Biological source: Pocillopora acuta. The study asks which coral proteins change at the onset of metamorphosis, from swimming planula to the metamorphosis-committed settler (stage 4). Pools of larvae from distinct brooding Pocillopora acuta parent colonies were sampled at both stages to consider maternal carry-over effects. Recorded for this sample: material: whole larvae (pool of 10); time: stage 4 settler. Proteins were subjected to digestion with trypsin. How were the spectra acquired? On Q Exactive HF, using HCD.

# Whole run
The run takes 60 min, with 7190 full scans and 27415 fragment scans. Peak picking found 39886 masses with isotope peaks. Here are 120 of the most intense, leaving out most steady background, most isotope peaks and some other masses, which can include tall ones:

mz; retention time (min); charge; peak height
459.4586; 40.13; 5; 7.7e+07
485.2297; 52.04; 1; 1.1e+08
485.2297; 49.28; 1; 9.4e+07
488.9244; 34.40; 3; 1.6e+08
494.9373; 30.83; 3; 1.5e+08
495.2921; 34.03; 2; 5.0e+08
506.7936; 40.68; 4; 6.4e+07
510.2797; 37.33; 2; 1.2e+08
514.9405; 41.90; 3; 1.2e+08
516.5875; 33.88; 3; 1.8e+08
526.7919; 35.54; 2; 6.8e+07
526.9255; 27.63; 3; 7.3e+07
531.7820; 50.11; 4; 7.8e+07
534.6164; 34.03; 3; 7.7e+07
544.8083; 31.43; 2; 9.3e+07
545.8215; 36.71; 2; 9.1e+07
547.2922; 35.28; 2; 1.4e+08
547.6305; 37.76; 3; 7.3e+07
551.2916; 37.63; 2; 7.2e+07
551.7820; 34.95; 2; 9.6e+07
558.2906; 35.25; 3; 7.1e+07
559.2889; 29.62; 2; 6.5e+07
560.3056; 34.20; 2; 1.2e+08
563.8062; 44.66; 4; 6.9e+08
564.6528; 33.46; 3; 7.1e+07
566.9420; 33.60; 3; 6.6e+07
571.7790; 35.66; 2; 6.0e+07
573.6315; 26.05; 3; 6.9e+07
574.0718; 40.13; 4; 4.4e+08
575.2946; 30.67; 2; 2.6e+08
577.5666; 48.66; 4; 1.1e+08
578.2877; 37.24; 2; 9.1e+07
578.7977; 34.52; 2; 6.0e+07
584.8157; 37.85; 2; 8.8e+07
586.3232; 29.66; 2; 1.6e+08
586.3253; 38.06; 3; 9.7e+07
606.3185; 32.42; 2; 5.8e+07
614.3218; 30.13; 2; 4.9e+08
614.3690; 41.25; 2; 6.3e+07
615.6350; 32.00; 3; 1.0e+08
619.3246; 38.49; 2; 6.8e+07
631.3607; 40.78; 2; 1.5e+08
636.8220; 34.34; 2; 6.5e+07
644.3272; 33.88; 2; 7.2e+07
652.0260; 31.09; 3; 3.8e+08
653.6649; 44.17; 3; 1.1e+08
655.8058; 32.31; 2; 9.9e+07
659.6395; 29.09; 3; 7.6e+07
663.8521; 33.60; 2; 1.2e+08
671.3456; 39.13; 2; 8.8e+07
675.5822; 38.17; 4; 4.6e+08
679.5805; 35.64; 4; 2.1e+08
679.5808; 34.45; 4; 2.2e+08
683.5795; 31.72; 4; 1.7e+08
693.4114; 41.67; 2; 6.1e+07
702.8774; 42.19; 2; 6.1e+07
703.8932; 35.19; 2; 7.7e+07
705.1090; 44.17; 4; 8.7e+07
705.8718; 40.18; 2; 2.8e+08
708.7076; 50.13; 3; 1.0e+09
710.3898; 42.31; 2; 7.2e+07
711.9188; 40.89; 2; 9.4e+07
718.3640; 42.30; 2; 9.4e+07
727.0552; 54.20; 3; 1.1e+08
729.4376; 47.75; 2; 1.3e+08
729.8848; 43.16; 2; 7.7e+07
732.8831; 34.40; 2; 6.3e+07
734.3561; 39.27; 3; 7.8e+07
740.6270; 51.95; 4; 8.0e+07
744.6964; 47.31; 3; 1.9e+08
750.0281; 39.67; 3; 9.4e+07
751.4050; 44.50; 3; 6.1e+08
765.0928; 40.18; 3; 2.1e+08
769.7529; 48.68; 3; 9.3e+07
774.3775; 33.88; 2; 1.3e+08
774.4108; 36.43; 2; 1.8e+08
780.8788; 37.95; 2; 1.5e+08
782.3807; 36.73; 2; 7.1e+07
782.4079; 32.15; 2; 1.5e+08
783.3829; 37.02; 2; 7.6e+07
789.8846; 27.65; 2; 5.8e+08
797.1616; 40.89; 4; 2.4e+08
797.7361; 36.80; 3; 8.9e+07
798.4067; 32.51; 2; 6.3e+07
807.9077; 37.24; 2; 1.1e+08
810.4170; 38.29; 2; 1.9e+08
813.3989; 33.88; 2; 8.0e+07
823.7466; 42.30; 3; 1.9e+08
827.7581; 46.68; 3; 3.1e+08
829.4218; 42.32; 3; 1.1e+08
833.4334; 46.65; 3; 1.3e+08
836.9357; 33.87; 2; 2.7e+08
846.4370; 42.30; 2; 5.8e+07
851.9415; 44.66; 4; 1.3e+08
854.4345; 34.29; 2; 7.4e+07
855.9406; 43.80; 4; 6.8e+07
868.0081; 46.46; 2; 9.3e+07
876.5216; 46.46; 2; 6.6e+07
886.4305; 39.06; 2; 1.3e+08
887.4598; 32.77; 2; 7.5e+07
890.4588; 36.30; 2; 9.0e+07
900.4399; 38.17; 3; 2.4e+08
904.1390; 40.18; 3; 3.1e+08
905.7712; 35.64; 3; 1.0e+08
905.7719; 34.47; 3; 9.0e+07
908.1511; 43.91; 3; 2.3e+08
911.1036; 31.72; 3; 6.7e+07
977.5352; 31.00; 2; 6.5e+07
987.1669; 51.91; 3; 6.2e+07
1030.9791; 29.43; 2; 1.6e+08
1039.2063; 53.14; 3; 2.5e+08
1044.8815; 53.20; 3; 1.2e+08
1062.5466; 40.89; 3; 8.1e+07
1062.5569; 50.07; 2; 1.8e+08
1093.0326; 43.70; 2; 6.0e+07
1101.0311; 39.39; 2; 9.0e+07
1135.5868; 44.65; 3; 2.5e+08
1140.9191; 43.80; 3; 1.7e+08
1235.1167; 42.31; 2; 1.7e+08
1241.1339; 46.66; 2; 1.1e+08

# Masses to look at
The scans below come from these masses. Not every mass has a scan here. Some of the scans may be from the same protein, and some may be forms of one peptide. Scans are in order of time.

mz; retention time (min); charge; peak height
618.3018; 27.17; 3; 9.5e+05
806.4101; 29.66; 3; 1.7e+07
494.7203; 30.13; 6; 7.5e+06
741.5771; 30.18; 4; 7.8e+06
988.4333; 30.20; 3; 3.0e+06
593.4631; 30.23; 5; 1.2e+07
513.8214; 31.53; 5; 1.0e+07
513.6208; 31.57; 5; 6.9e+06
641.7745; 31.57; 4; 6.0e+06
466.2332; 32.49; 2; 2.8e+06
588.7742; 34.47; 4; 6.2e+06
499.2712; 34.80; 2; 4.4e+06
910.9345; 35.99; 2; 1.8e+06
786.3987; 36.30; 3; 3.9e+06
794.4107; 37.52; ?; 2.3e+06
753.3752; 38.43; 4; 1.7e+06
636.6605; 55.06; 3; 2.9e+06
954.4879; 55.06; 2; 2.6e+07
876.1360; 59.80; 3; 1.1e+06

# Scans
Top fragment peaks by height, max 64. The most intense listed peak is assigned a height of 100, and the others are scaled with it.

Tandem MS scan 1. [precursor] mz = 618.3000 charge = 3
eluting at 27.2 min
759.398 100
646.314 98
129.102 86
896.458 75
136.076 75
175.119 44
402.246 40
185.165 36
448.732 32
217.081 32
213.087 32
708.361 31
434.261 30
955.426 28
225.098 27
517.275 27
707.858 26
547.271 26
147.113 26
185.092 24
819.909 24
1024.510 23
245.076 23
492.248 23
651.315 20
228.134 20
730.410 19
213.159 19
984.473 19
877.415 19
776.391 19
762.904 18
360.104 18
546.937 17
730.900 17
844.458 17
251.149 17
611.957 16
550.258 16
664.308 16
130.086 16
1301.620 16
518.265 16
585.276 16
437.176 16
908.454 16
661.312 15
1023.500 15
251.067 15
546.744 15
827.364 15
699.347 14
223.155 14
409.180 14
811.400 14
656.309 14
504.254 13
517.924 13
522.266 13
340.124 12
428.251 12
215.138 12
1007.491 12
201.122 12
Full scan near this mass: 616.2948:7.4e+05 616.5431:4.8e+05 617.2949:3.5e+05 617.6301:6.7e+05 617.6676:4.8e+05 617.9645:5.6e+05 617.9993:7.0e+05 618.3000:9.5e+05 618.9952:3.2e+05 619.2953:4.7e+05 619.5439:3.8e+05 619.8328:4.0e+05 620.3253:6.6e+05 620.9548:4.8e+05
Annotation:
ion	m/z
y1-H2O	129.102
y1-NH3	130.086
y1	147.113
a2	217.081
b2	245.076
b3	360.104
y4-CH4SO	428.251
y4	492.248
parent-NH3 3+	611.957
y7	811.400
y8-CH4SO	844.458
y8	908.454
First choice: DEDAEALKAPTAFPTM[Oxidation]K at M+2 (confidence 80%)
Protein: methylmalonate-semialdehyde dehydrogenase (CoA acylating) (pdam_00018620, A0A3M6UJS4, Pocillopora damicornis), if the peptide is right

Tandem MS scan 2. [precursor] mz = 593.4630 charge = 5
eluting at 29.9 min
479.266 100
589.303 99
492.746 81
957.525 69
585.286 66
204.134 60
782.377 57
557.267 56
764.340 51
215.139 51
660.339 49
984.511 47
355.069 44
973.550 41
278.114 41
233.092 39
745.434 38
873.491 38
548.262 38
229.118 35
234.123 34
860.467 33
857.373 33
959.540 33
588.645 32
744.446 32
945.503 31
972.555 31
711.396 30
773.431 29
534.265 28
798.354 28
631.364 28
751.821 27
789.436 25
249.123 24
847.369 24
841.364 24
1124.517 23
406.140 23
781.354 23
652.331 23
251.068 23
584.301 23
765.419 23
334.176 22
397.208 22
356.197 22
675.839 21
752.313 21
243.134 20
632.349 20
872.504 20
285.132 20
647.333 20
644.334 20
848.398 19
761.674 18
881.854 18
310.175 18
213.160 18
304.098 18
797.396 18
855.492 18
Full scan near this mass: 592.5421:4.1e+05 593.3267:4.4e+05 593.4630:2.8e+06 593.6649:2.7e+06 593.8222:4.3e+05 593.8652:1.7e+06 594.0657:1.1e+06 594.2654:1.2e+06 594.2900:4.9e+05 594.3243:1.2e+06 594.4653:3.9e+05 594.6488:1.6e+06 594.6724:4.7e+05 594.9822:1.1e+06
Annotation:
ion	m/z
y2	204.134
b2	278.114
y6 2+	356.197
y9 2+	492.746
y10-H2O 2+	548.262
y10 2+	557.267
y6	711.396
y15 2+	764.340
y16 2+	857.373
b14-NH3 2+	881.854
First choice: YNFEQFHFHWGGNDAEGSEHRVDGK (confidence 90%)
Protein: Carbonic anhydrase (PMEA_00002679, A0AAU9WBN4, Pocillopora meandrina)

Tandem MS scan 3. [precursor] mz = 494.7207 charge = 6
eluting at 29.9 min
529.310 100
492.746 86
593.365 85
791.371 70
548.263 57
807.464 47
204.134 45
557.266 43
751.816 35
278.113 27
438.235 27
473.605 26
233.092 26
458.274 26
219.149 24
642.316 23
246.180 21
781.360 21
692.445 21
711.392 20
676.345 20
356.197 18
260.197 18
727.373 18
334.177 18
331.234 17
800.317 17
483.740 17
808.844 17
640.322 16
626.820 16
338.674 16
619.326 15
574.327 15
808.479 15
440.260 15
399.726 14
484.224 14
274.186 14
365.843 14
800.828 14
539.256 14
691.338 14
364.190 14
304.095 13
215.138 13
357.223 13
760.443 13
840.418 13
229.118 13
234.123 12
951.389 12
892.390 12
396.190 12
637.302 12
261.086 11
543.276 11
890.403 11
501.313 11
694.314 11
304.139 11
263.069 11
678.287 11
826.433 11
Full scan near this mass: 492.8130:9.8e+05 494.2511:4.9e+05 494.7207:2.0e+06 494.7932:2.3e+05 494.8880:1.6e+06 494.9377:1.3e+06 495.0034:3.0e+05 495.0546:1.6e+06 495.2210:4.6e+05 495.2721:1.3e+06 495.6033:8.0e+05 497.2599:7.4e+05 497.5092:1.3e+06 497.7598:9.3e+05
Same neutral mass as scan 2, in a different charge state and at about the same time. The peaks in common include scan 2's b2, y2, y6, y6 2+, y9 2+ and y10 2+.
Annotation:
ion	m/z
y2	204.134
b2-NH3	261.086
b2	278.113
y6 2+	356.197
y9-H2O 2+	483.740
y9 2+	492.746
y10-H2O 2+	548.263
y10 2+	557.266
y5	574.327
y6	711.392
First choice: YNFEQFHFHWGGNDAEGSEHRVDGK (confidence 90%)
Protein: Carbonic anhydrase (PMEA_00002679, A0AAU9WBN4, Pocillopora meandrina)

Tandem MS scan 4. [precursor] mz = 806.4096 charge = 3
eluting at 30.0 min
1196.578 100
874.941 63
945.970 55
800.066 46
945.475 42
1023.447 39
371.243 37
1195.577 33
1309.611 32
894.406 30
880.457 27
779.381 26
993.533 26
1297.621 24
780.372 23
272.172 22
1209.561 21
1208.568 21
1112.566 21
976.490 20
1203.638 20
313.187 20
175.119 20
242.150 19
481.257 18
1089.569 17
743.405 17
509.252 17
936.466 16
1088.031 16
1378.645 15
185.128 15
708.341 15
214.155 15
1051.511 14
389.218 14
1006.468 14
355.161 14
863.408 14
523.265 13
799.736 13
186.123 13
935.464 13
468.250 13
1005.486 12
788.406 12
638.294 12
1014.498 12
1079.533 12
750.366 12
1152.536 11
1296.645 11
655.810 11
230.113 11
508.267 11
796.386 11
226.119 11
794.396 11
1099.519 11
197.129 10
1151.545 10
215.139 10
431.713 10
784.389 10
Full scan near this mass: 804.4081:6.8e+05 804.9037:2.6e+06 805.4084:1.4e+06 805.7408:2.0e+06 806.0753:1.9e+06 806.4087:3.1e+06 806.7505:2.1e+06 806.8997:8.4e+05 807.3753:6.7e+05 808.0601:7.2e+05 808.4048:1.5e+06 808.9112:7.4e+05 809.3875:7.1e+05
Annotation:
ion	m/z
y1	175.119
b2	185.128
y3 2+	186.123
b3	313.187
y3	371.243
y7	743.405
y16 2+	874.941
y8	880.457
First choice: LAQEAGVPEGC[Carbamidomethyl]VNVIHGTVDPVR (confidence 90%)
Protein: methylmalonate-semialdehyde dehydrogenase (CoA acylating) (pdam_00018620, A0A3M6UJS4, Pocillopora damicornis)

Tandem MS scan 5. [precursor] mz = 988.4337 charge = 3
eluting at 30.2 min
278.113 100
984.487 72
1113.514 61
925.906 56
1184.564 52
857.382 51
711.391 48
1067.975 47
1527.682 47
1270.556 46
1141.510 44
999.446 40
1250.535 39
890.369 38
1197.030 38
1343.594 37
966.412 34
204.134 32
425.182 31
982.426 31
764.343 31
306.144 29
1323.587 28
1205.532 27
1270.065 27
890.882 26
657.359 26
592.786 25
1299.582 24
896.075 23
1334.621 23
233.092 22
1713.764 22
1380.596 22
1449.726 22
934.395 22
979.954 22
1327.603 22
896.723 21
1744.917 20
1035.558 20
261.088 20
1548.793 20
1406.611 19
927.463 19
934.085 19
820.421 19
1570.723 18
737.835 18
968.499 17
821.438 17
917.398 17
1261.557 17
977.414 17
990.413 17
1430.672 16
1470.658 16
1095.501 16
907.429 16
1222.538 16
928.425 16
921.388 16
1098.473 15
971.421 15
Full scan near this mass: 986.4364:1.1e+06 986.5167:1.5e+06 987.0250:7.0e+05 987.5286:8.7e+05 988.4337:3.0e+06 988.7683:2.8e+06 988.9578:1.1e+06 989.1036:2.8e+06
Same neutral mass as scan 2, in a different charge state and at about the same time. The peaks in common include that scan's b2, y2, y6, y15 2+ and y16 2+.
Annotation:
ion	m/z
y2	204.134
b2-NH3	261.088
b2	278.113
b3	425.182
y11 2+	592.786
y6	711.391
y15 2+	764.343
y16 2+	857.382
b14 2+	890.369
y17-NH3 2+	917.398
y17 2+	925.906
y8	927.463
y24 3+	934.085
b7	966.412
parent-H2O 3+	982.426
y9	984.487
b16 2+	990.413
y18 2+	999.446
y19 2+	1067.975
y20 2+	1141.510
y11	1184.564
y21-NH3 2+	1197.030
y21 2+	1205.532
a9	1222.538
b9	1250.535
y22-NH3 2+	1261.557
y22 2+	1270.065
y22 2+ M+1	1270.556
y12	1299.582
y23 2+	1343.594
b23 2+	1380.596
y14	1470.658
y15	1527.682
y16	1713.764
First choice: YNFEQFHFHWGGNDAEGSEHRVDGK (confidence 99%)
Protein: Carbonic anhydrase (PMEA_00002679, A0AAU9WBN4, Pocillopora meandrina)

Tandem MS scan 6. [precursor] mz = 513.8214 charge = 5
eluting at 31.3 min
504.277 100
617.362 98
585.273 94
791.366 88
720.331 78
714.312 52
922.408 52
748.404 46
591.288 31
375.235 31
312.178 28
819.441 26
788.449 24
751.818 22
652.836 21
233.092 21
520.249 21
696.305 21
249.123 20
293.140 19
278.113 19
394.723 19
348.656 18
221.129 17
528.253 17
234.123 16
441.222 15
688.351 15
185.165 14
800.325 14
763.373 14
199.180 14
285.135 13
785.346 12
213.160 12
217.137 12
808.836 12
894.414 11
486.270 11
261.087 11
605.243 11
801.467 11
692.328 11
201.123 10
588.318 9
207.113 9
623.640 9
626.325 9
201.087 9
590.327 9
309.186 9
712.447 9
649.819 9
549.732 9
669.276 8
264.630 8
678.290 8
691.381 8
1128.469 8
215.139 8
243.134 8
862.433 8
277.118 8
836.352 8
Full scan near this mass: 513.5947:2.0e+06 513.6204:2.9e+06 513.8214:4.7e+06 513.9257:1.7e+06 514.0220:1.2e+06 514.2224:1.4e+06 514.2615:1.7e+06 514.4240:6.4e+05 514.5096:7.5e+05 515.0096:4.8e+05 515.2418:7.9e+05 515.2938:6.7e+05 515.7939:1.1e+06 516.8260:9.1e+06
Annotation:
ion	m/z
b2-NH3	261.087
y4 2+	264.630
b2	278.113
y5 2+	293.140
y2	312.178
y6-H2O 2+	348.656
y3	441.222
y4	528.253
y5	585.273
y6-H2O	696.305
y6	714.312
y7	785.346
y11	1128.469
First choice: YNFEQFHFHWGGNDAEGSEHR at M+1 (confidence 90%)
Protein: Carbonic anhydrase (PMEA_00002679, A0AAU9WBN4, Pocillopora meandrina)

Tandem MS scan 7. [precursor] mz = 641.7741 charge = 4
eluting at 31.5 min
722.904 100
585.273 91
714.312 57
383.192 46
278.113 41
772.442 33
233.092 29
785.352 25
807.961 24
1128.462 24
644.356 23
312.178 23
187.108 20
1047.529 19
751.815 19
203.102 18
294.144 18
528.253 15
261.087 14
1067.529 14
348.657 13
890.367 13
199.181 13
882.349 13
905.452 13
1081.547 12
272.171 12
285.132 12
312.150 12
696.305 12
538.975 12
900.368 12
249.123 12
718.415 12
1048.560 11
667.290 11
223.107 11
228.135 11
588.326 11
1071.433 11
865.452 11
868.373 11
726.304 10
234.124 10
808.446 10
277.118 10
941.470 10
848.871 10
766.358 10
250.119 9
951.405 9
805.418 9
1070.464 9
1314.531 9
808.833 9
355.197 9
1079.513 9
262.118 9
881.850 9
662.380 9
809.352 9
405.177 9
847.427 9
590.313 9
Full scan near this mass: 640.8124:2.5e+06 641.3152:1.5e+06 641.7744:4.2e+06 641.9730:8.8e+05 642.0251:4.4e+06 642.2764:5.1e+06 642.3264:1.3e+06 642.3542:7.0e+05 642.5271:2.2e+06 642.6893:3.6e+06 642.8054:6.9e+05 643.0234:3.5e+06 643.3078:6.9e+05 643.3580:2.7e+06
Compared with scan 5, this peptide measures about 399.21 Da lighter. Recurring here: that scan's b2 and b14 2+. Shifted by that mass: scan 5's y6 to 312.178 (y2 here), y8 to 528.253 (y4 here), y9 to 585.273 (y5 here), y11 to 785.352 (y7 here), y12 to 900.368 (y8 here).
Annotation:
ion	m/z
a2	250.119
b2-NH3	261.087
b2	278.113
y2	312.178
y6-H2O 2+	348.657
int FEQ	405.177
y4	528.253
y5	585.273
y6-H2O	696.305
y6	714.312
y13 2+	726.304
y7	785.352
y15 2+	868.373
b14-NH3 2+	881.850
b14-NH3 2+ M+1	882.349
b14 2+	890.367
y8	900.368
y18 2+	1070.464
y10	1071.433
y11	1128.462
y12	1314.531
First choice: YNFEQFHFHWGGNDAEGSEHR (confidence 99%)
Protein: Carbonic anhydrase (PMEA_00002679, A0AAU9WBN4, Pocillopora meandrina)

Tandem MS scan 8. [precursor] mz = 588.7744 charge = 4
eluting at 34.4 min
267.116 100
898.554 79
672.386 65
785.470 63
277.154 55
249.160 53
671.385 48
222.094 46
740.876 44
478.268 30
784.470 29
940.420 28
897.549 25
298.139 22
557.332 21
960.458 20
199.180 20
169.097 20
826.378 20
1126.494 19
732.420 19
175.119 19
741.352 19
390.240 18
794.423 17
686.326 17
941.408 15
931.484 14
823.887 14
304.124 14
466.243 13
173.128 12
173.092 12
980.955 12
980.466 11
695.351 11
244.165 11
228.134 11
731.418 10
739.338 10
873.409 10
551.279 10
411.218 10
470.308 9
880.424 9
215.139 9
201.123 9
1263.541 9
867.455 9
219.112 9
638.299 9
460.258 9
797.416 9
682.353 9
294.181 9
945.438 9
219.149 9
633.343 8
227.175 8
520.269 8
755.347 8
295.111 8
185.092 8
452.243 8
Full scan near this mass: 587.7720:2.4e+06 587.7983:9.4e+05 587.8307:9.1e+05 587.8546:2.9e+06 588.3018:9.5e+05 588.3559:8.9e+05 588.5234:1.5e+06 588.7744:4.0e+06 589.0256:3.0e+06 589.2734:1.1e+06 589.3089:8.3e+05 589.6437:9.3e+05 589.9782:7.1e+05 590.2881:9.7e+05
Annotation:
ion	m/z
a2	267.116
y2-NH3	277.154
y2	294.181
b2	295.111
int PAE	298.139
y4-H2O	460.258
y4	478.268
y5	638.299
y17 3+	686.326
int PAELHF	695.351
y6	739.338
y12 2+	755.347
y13 2+	823.887
y7	826.378
y14 2+	880.424
y8	940.420
y16 2+	980.466
y9	1126.494
y10	1263.541
First choice: MYPAELHFVHWNSTC[Carbamidomethyl]PSFK at M+1 (confidence 99%)
Protein: Carbonic anhydrase (PMEA_00002679, A0AAU9WBN4, Pocillopora meandrina)

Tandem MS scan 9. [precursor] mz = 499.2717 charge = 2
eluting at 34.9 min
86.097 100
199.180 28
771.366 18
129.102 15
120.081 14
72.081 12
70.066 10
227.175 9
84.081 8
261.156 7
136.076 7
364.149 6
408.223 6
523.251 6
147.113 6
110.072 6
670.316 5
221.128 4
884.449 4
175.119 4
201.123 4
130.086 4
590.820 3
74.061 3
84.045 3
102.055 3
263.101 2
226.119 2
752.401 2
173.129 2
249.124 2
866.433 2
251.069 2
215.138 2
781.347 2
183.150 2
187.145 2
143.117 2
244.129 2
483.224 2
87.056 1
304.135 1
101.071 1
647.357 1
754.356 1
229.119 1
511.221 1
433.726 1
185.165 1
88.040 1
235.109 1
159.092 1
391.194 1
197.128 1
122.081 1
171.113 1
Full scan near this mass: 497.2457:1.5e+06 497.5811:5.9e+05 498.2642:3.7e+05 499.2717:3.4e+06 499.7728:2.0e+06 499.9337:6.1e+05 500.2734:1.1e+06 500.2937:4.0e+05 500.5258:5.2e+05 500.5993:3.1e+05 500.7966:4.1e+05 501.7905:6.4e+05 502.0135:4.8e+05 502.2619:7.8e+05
Annotation:
ion	m/z
T immonium	74.061
K-NH3 immonium	84.081
L/I immonium	86.097
N immonium	87.056
D immonium	88.040
F immonium	120.081
y1-H2O	129.102
y1-NH3	130.086
y1	147.113
int LT-CO	187.145
int LT-H2O	197.128
a2	199.180
int LT	215.138
int TF-CO	221.128
b2	227.175
int FD-CO	235.109
y2-NH3	244.129
int TF	249.124
y2	261.156
int FD	263.101
int TFD	364.149
y3-NH3	391.194
y3	408.223
y7-H2O 2+	433.726
int TFDF	511.221
y4	523.251
y5	670.316
y6	771.366
y7-H2O	866.433
y7	884.449
First choice: ILTFDFNK (confidence 99%)
Protein: Paraoxonase (pdam_00003966, A0A3M6TE63, Pocillopora damicornis)

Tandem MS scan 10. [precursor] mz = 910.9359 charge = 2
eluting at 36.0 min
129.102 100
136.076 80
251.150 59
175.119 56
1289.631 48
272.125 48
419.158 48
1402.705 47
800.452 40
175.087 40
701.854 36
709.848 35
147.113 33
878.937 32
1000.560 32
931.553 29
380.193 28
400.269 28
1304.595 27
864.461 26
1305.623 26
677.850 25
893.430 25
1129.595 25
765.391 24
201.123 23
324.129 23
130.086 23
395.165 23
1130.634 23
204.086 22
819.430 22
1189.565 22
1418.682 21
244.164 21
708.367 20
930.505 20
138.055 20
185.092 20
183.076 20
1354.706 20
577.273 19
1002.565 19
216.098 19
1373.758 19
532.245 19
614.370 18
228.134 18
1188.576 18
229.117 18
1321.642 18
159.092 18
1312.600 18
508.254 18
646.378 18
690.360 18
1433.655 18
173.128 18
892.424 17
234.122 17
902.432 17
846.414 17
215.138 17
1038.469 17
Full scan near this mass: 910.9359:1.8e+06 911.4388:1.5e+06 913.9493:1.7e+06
Annotation:
ion	m/z
y1-H2O	129.102
y1-NH3	130.086
y1	147.113
W immonium	159.092
b2-H2O	183.076
y2	244.164
b3	272.125
y3	400.269
b4	419.158
b5	532.245
y5	614.370
y11 2+	701.854
y6	800.452
y14 2+	846.414
parent-CH4SO 2+	878.937
parent-NH3 2+	902.432
y8	1000.560
y9	1129.595
y10	1289.631
y11	1402.705
First choice: [Acetyl]-SAAM[Oxidation]LC[Carbamidomethyl]ESIWVDRPK (confidence 99%)
Protein: Translation elongation factor EF1B beta/delta subunit guanine nucleotide exchange domain-containing protein (pdam_00017797, A0A3M6UNT4, Pocillopora damicornis)

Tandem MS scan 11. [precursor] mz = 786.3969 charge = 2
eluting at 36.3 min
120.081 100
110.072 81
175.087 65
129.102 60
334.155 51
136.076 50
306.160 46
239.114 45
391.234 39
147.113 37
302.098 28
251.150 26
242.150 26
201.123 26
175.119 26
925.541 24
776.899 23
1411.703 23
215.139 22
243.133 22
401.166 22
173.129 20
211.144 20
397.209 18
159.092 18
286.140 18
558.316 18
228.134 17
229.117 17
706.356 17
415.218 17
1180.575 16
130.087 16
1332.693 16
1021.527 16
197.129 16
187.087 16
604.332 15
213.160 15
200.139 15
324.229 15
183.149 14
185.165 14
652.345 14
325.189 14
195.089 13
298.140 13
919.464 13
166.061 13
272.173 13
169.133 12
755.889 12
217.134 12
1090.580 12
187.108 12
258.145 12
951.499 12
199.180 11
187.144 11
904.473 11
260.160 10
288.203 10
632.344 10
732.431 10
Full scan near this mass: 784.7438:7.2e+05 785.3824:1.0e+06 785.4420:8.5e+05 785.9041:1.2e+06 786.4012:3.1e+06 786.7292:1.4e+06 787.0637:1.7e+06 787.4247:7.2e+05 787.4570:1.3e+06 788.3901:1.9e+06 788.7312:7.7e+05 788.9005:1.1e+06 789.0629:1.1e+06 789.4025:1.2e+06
Annotation:
ion	m/z
H immonium	110.072
F immonium	120.081
y1-H2O	129.102
y1-NH3	130.087
y1	147.113
b2	239.114
int PVQ	325.189
y3	391.234
y5	652.345
parent-H2O 2+	776.899
b9	919.464
y8	951.499
b11	1180.575
y12	1332.693
First choice: HTGPVQALDFNPFK at M+1 (confidence 50%)
Protein: Sec16 Sec23-binding domain-containing protein (pdam_00015438, A0A3M6UBA7, Pocillopora damicornis), if the peptide is right

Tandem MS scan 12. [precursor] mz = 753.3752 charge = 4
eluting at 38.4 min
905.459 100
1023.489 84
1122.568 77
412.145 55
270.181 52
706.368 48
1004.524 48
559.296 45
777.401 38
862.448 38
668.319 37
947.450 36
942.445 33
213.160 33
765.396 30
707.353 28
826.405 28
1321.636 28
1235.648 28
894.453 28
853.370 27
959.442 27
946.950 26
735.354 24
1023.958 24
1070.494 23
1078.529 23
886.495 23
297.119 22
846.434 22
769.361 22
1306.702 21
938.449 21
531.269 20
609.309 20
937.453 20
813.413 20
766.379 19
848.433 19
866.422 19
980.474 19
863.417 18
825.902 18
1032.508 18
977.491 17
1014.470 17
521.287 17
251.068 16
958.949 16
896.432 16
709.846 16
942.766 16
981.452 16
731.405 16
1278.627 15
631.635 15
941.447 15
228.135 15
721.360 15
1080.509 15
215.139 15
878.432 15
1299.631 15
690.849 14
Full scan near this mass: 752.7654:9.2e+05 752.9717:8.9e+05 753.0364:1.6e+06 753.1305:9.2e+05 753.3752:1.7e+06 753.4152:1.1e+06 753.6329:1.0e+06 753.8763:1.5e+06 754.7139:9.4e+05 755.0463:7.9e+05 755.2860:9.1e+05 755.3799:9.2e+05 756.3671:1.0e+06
Annotation:
ion	m/z
int VGA	228.135
int GVI	270.181
b5	521.287
y6	559.296
b6	668.319
y7	706.368
b14 2+	769.361
y8	777.401
b15 2+	825.902
b15 2+ M+1	826.405
y9	848.433
y10	905.459
b17-H2O 2+	938.449
b17 2+	947.450
y11	1004.524
First choice: NHGVIM[Oxidation]PDANKENTINQ[Deamidated]LVGAAFGAAGQR (confidence 35%); NHGVIM[Oxidation]PDANKENTIN[Deamidated]QLVGAAFGAAGQR (confidence 35%); NHGVIM[Oxidation]PDANKENTINQLVGAAFGAAGQR at M+1 (confidence 15%)
Protein: methylmalonate-semialdehyde dehydrogenase (CoA acylating) (pdam_00018620, A0A3M6UJS4, Pocillopora damicornis)

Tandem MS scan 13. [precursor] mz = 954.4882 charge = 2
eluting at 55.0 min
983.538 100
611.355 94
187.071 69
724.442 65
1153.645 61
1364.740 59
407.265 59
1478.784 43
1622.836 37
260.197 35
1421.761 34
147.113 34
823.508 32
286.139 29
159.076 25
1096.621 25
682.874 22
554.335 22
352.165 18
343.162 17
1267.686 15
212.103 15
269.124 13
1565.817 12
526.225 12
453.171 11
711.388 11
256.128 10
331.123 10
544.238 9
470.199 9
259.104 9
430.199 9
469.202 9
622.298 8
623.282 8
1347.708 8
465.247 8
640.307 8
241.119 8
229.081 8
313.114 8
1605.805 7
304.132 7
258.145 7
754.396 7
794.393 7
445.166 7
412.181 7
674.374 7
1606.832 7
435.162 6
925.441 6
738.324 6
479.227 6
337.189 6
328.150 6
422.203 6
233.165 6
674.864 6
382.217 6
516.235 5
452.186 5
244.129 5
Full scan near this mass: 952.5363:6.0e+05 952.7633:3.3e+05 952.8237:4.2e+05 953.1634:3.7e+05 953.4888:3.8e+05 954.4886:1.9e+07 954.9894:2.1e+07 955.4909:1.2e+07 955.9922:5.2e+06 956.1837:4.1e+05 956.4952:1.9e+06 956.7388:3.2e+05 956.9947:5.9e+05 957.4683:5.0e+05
Annotation:
ion	m/z
y1	147.113
a2	159.076
b2	187.071
int PN	212.103
int VGS	244.129
a3	258.145
int GSGG	259.104
y2	260.197
int GPN	269.124
b3	286.139
b4	343.162
int GFF	352.165
y3	407.265
b5-H2O	412.181
int LGFF	465.247
b6-H2O	469.202
b7-H2O	526.225
b7	544.238
y4	554.335
y5	611.355
b8-H2O	623.282
y12 2+	682.874
y13 2+	711.388
y6	724.442
y7	823.508
b11	925.441
y8	983.538
y9	1096.621
y10	1153.645
y11	1267.686
y12-NH3	1347.708
y12	1364.740
y13	1421.761
y14	1478.784
y15	1565.817
y16-NH3	1605.805
y16	1622.836
First choice: DAVGSGGPNGLC[Carbamidomethyl]VLGFFLK (confidence 99%)
Protein: Carbonic anhydrase (PMEA_00002679, A0AAU9WBN4, Pocillopora meandrina)

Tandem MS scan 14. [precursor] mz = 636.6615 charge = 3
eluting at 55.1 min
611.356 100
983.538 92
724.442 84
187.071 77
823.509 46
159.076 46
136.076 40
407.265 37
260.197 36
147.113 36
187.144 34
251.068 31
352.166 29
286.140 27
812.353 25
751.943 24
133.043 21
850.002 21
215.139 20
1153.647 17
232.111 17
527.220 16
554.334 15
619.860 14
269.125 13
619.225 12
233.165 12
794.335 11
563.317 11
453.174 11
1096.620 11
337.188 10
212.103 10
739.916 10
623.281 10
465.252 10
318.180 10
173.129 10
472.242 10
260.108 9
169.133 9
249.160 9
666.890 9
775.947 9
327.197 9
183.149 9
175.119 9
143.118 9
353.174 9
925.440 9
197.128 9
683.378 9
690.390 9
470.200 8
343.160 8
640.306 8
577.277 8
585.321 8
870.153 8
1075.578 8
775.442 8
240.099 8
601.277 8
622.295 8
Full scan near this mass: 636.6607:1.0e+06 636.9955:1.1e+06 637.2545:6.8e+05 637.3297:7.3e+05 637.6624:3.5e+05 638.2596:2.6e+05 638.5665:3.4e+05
Same neutral mass as scan 13, in a different charge state and at about the same time. The peaks in common include scan 13's y3, y4, y5, y6, y7, y8, y9 and y10.
Annotation:
ion	m/z
C(cam) immonium	133.043
y1	147.113
a2	159.076
b2	187.071
int PN	212.103
int C[Carbamidomethyl]V-CO	232.111
int C[Carbamidomethyl]V	260.108
y2	260.197
int GPN	269.125
b3	286.140
int LGF	318.180
b4	343.160
int GFF	352.166
y3	407.265
int LGFF	465.252
y4	554.334
y5	611.356
b8-H2O	623.281
y6	724.442
b10-H2O	794.335
b10	812.353
y7	823.509
b11	925.440
y8	983.538
y9	1096.620
y10	1153.647
First choice: DAVGSGGPNGLC[Carbamidomethyl]VLGFFLK (confidence 99%)
Protein: Carbonic anhydrase (PMEA_00002679, A0AAU9WBN4, Pocillopora meandrina)

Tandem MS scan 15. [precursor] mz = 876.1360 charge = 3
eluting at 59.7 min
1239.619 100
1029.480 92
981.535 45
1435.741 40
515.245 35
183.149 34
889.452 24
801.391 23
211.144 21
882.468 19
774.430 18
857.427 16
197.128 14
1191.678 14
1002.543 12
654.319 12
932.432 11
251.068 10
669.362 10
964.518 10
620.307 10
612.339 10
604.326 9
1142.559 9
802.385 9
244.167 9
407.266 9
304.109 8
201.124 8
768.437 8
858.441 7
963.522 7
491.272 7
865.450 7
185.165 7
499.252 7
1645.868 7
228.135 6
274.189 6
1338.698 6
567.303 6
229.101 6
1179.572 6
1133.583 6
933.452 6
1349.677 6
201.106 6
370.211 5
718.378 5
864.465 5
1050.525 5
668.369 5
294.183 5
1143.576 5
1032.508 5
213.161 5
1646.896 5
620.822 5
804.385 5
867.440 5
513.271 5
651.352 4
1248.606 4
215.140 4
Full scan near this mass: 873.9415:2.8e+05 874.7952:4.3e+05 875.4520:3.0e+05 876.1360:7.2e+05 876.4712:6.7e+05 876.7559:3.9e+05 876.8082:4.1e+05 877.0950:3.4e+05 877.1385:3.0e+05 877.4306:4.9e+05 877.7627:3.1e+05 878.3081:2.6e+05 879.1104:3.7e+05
Annotation:
ion	m/z
int PI-CO	183.149
int VP	197.128
int PM-CO	201.106
int PI	211.144
int PM	229.101
int PVP	294.183
int GVNV	370.211
int VPIP	407.266
b5	499.252
y9 2+	515.245
b6	612.339
y11 2+	620.307
b7-H2O	651.352
y6	654.319
b7	669.362
y13 2+	718.378
b8	768.437
y7	801.391
b9-H2O	864.465
b9-NH3	865.450
b9	882.468
y8	932.432
b10-H2O	963.522
b10-NH3	964.518
b10	981.535
y9	1029.480
y10	1142.559
b12	1191.678
y11	1239.619
y12	1338.698
y13	1435.741
y15	1645.868
First choice: VDVGQIGVNVPIPVPLPMFSFTGSR (confidence 99%)
Protein: methylmalonate-semialdehyde dehydrogenase (CoA acylating) (pdam_00018620, A0A3M6UJS4, Pocillopora damicornis)
Further peaks fit a co-eluting peptide: LVEDTYTLDEVTDMLDGLC[Carbamidomethyl]AVVR (3+), giving b2 213.161, y2 274.189, y5 604.326, y7 774.430, y8 889.452, y9 1002.543, y10 1133.583, y11 1248.606

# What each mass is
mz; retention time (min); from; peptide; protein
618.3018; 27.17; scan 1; DEDAEALKAPTAFPTM[Oxidation]K at M+2 (uncertain); methylmalonate-semialdehyde dehydrogenase (CoA acylating) (A0A3M6UJS4), if the peptide is right
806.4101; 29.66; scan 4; LAQEAGVPEGC[Carbamidomethyl]VNVIHGTVDPVR; methylmalonate-semialdehyde dehydrogenase (CoA acylating) (A0A3M6UJS4)
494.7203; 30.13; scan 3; YNFEQFHFHWGGNDAEGSEHRVDGK; Carbonic anhydrase (A0AAU9WBN4)
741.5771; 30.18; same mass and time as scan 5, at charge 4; YNFEQFHFHWGGNDAEGSEHRVDGK; Carbonic anhydrase (A0AAU9WBN4)
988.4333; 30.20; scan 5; YNFEQFHFHWGGNDAEGSEHRVDGK; Carbonic anhydrase (A0AAU9WBN4)
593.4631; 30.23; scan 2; YNFEQFHFHWGGNDAEGSEHRVDGK; Carbonic anhydrase (A0AAU9WBN4)
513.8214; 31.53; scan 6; YNFEQFHFHWGGNDAEGSEHR at M+1; Carbonic anhydrase (A0AAU9WBN4)
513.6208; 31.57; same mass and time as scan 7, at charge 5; YNFEQFHFHWGGNDAEGSEHR; Carbonic anhydrase (A0AAU9WBN4)
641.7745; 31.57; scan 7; YNFEQFHFHWGGNDAEGSEHR; Carbonic anhydrase (A0AAU9WBN4)
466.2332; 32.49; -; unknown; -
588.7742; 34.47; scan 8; MYPAELHFVHWNSTC[Carbamidomethyl]PSFK at M+1; Carbonic anhydrase (A0AAU9WBN4)
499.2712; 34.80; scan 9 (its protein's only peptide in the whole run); ILTFDFNK; Paraoxonase (A0A3M6TE63) (rests on one peptide)
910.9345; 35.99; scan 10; [Acetyl]-SAAM[Oxidation]LC[Carbamidomethyl]ESIWVDRPK; Translation elongation factor EF1B beta/delta subunit guanine nucleotide exchange domain-containing protein (A0A3M6UNT4)
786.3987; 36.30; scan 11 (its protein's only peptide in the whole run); HTGPVQALDFNPFK at M+1 (uncertain); Sec16 Sec23-binding domain-containing protein (A0A3M6UBA7), if the peptide is right (rests on one peptide)
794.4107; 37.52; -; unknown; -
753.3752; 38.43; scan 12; NHGVIM[Oxidation]PDANKENTINQ[Deamidated]LVGAAFGAAGQR (modification uncertain); methylmalonate-semialdehyde dehydrogenase (CoA acylating) (A0A3M6UJS4)
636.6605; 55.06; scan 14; DAVGSGGPNGLC[Carbamidomethyl]VLGFFLK; Carbonic anhydrase (A0AAU9WBN4)
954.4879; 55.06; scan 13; DAVGSGGPNGLC[Carbamidomethyl]VLGFFLK; Carbonic anhydrase (A0AAU9WBN4)
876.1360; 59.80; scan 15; VDVGQIGVNVPIPVPLPMFSFTGSR; methylmalonate-semialdehyde dehydrogenase (CoA acylating) (A0A3M6UJS4)

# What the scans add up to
- Scans 2, 3, 5, 6, 7, 8, 13 and 14: 4 peptides of Carbonic anhydrase (PMEA_00002679, A0AAU9WBN4, Pocillopora meandrina). These scans cover residues 86-148 of its 301 residues.
- Scans 4, 12 and 15: 3 peptides of methylmalonate-semialdehyde dehydrogenase (CoA acylating) (pdam_00018620, A0A3M6UJS4, Pocillopora damicornis). These scans cover residues 219-241, 283-311 and 459-483 of its 529 residues. Scan 1 may belong here too.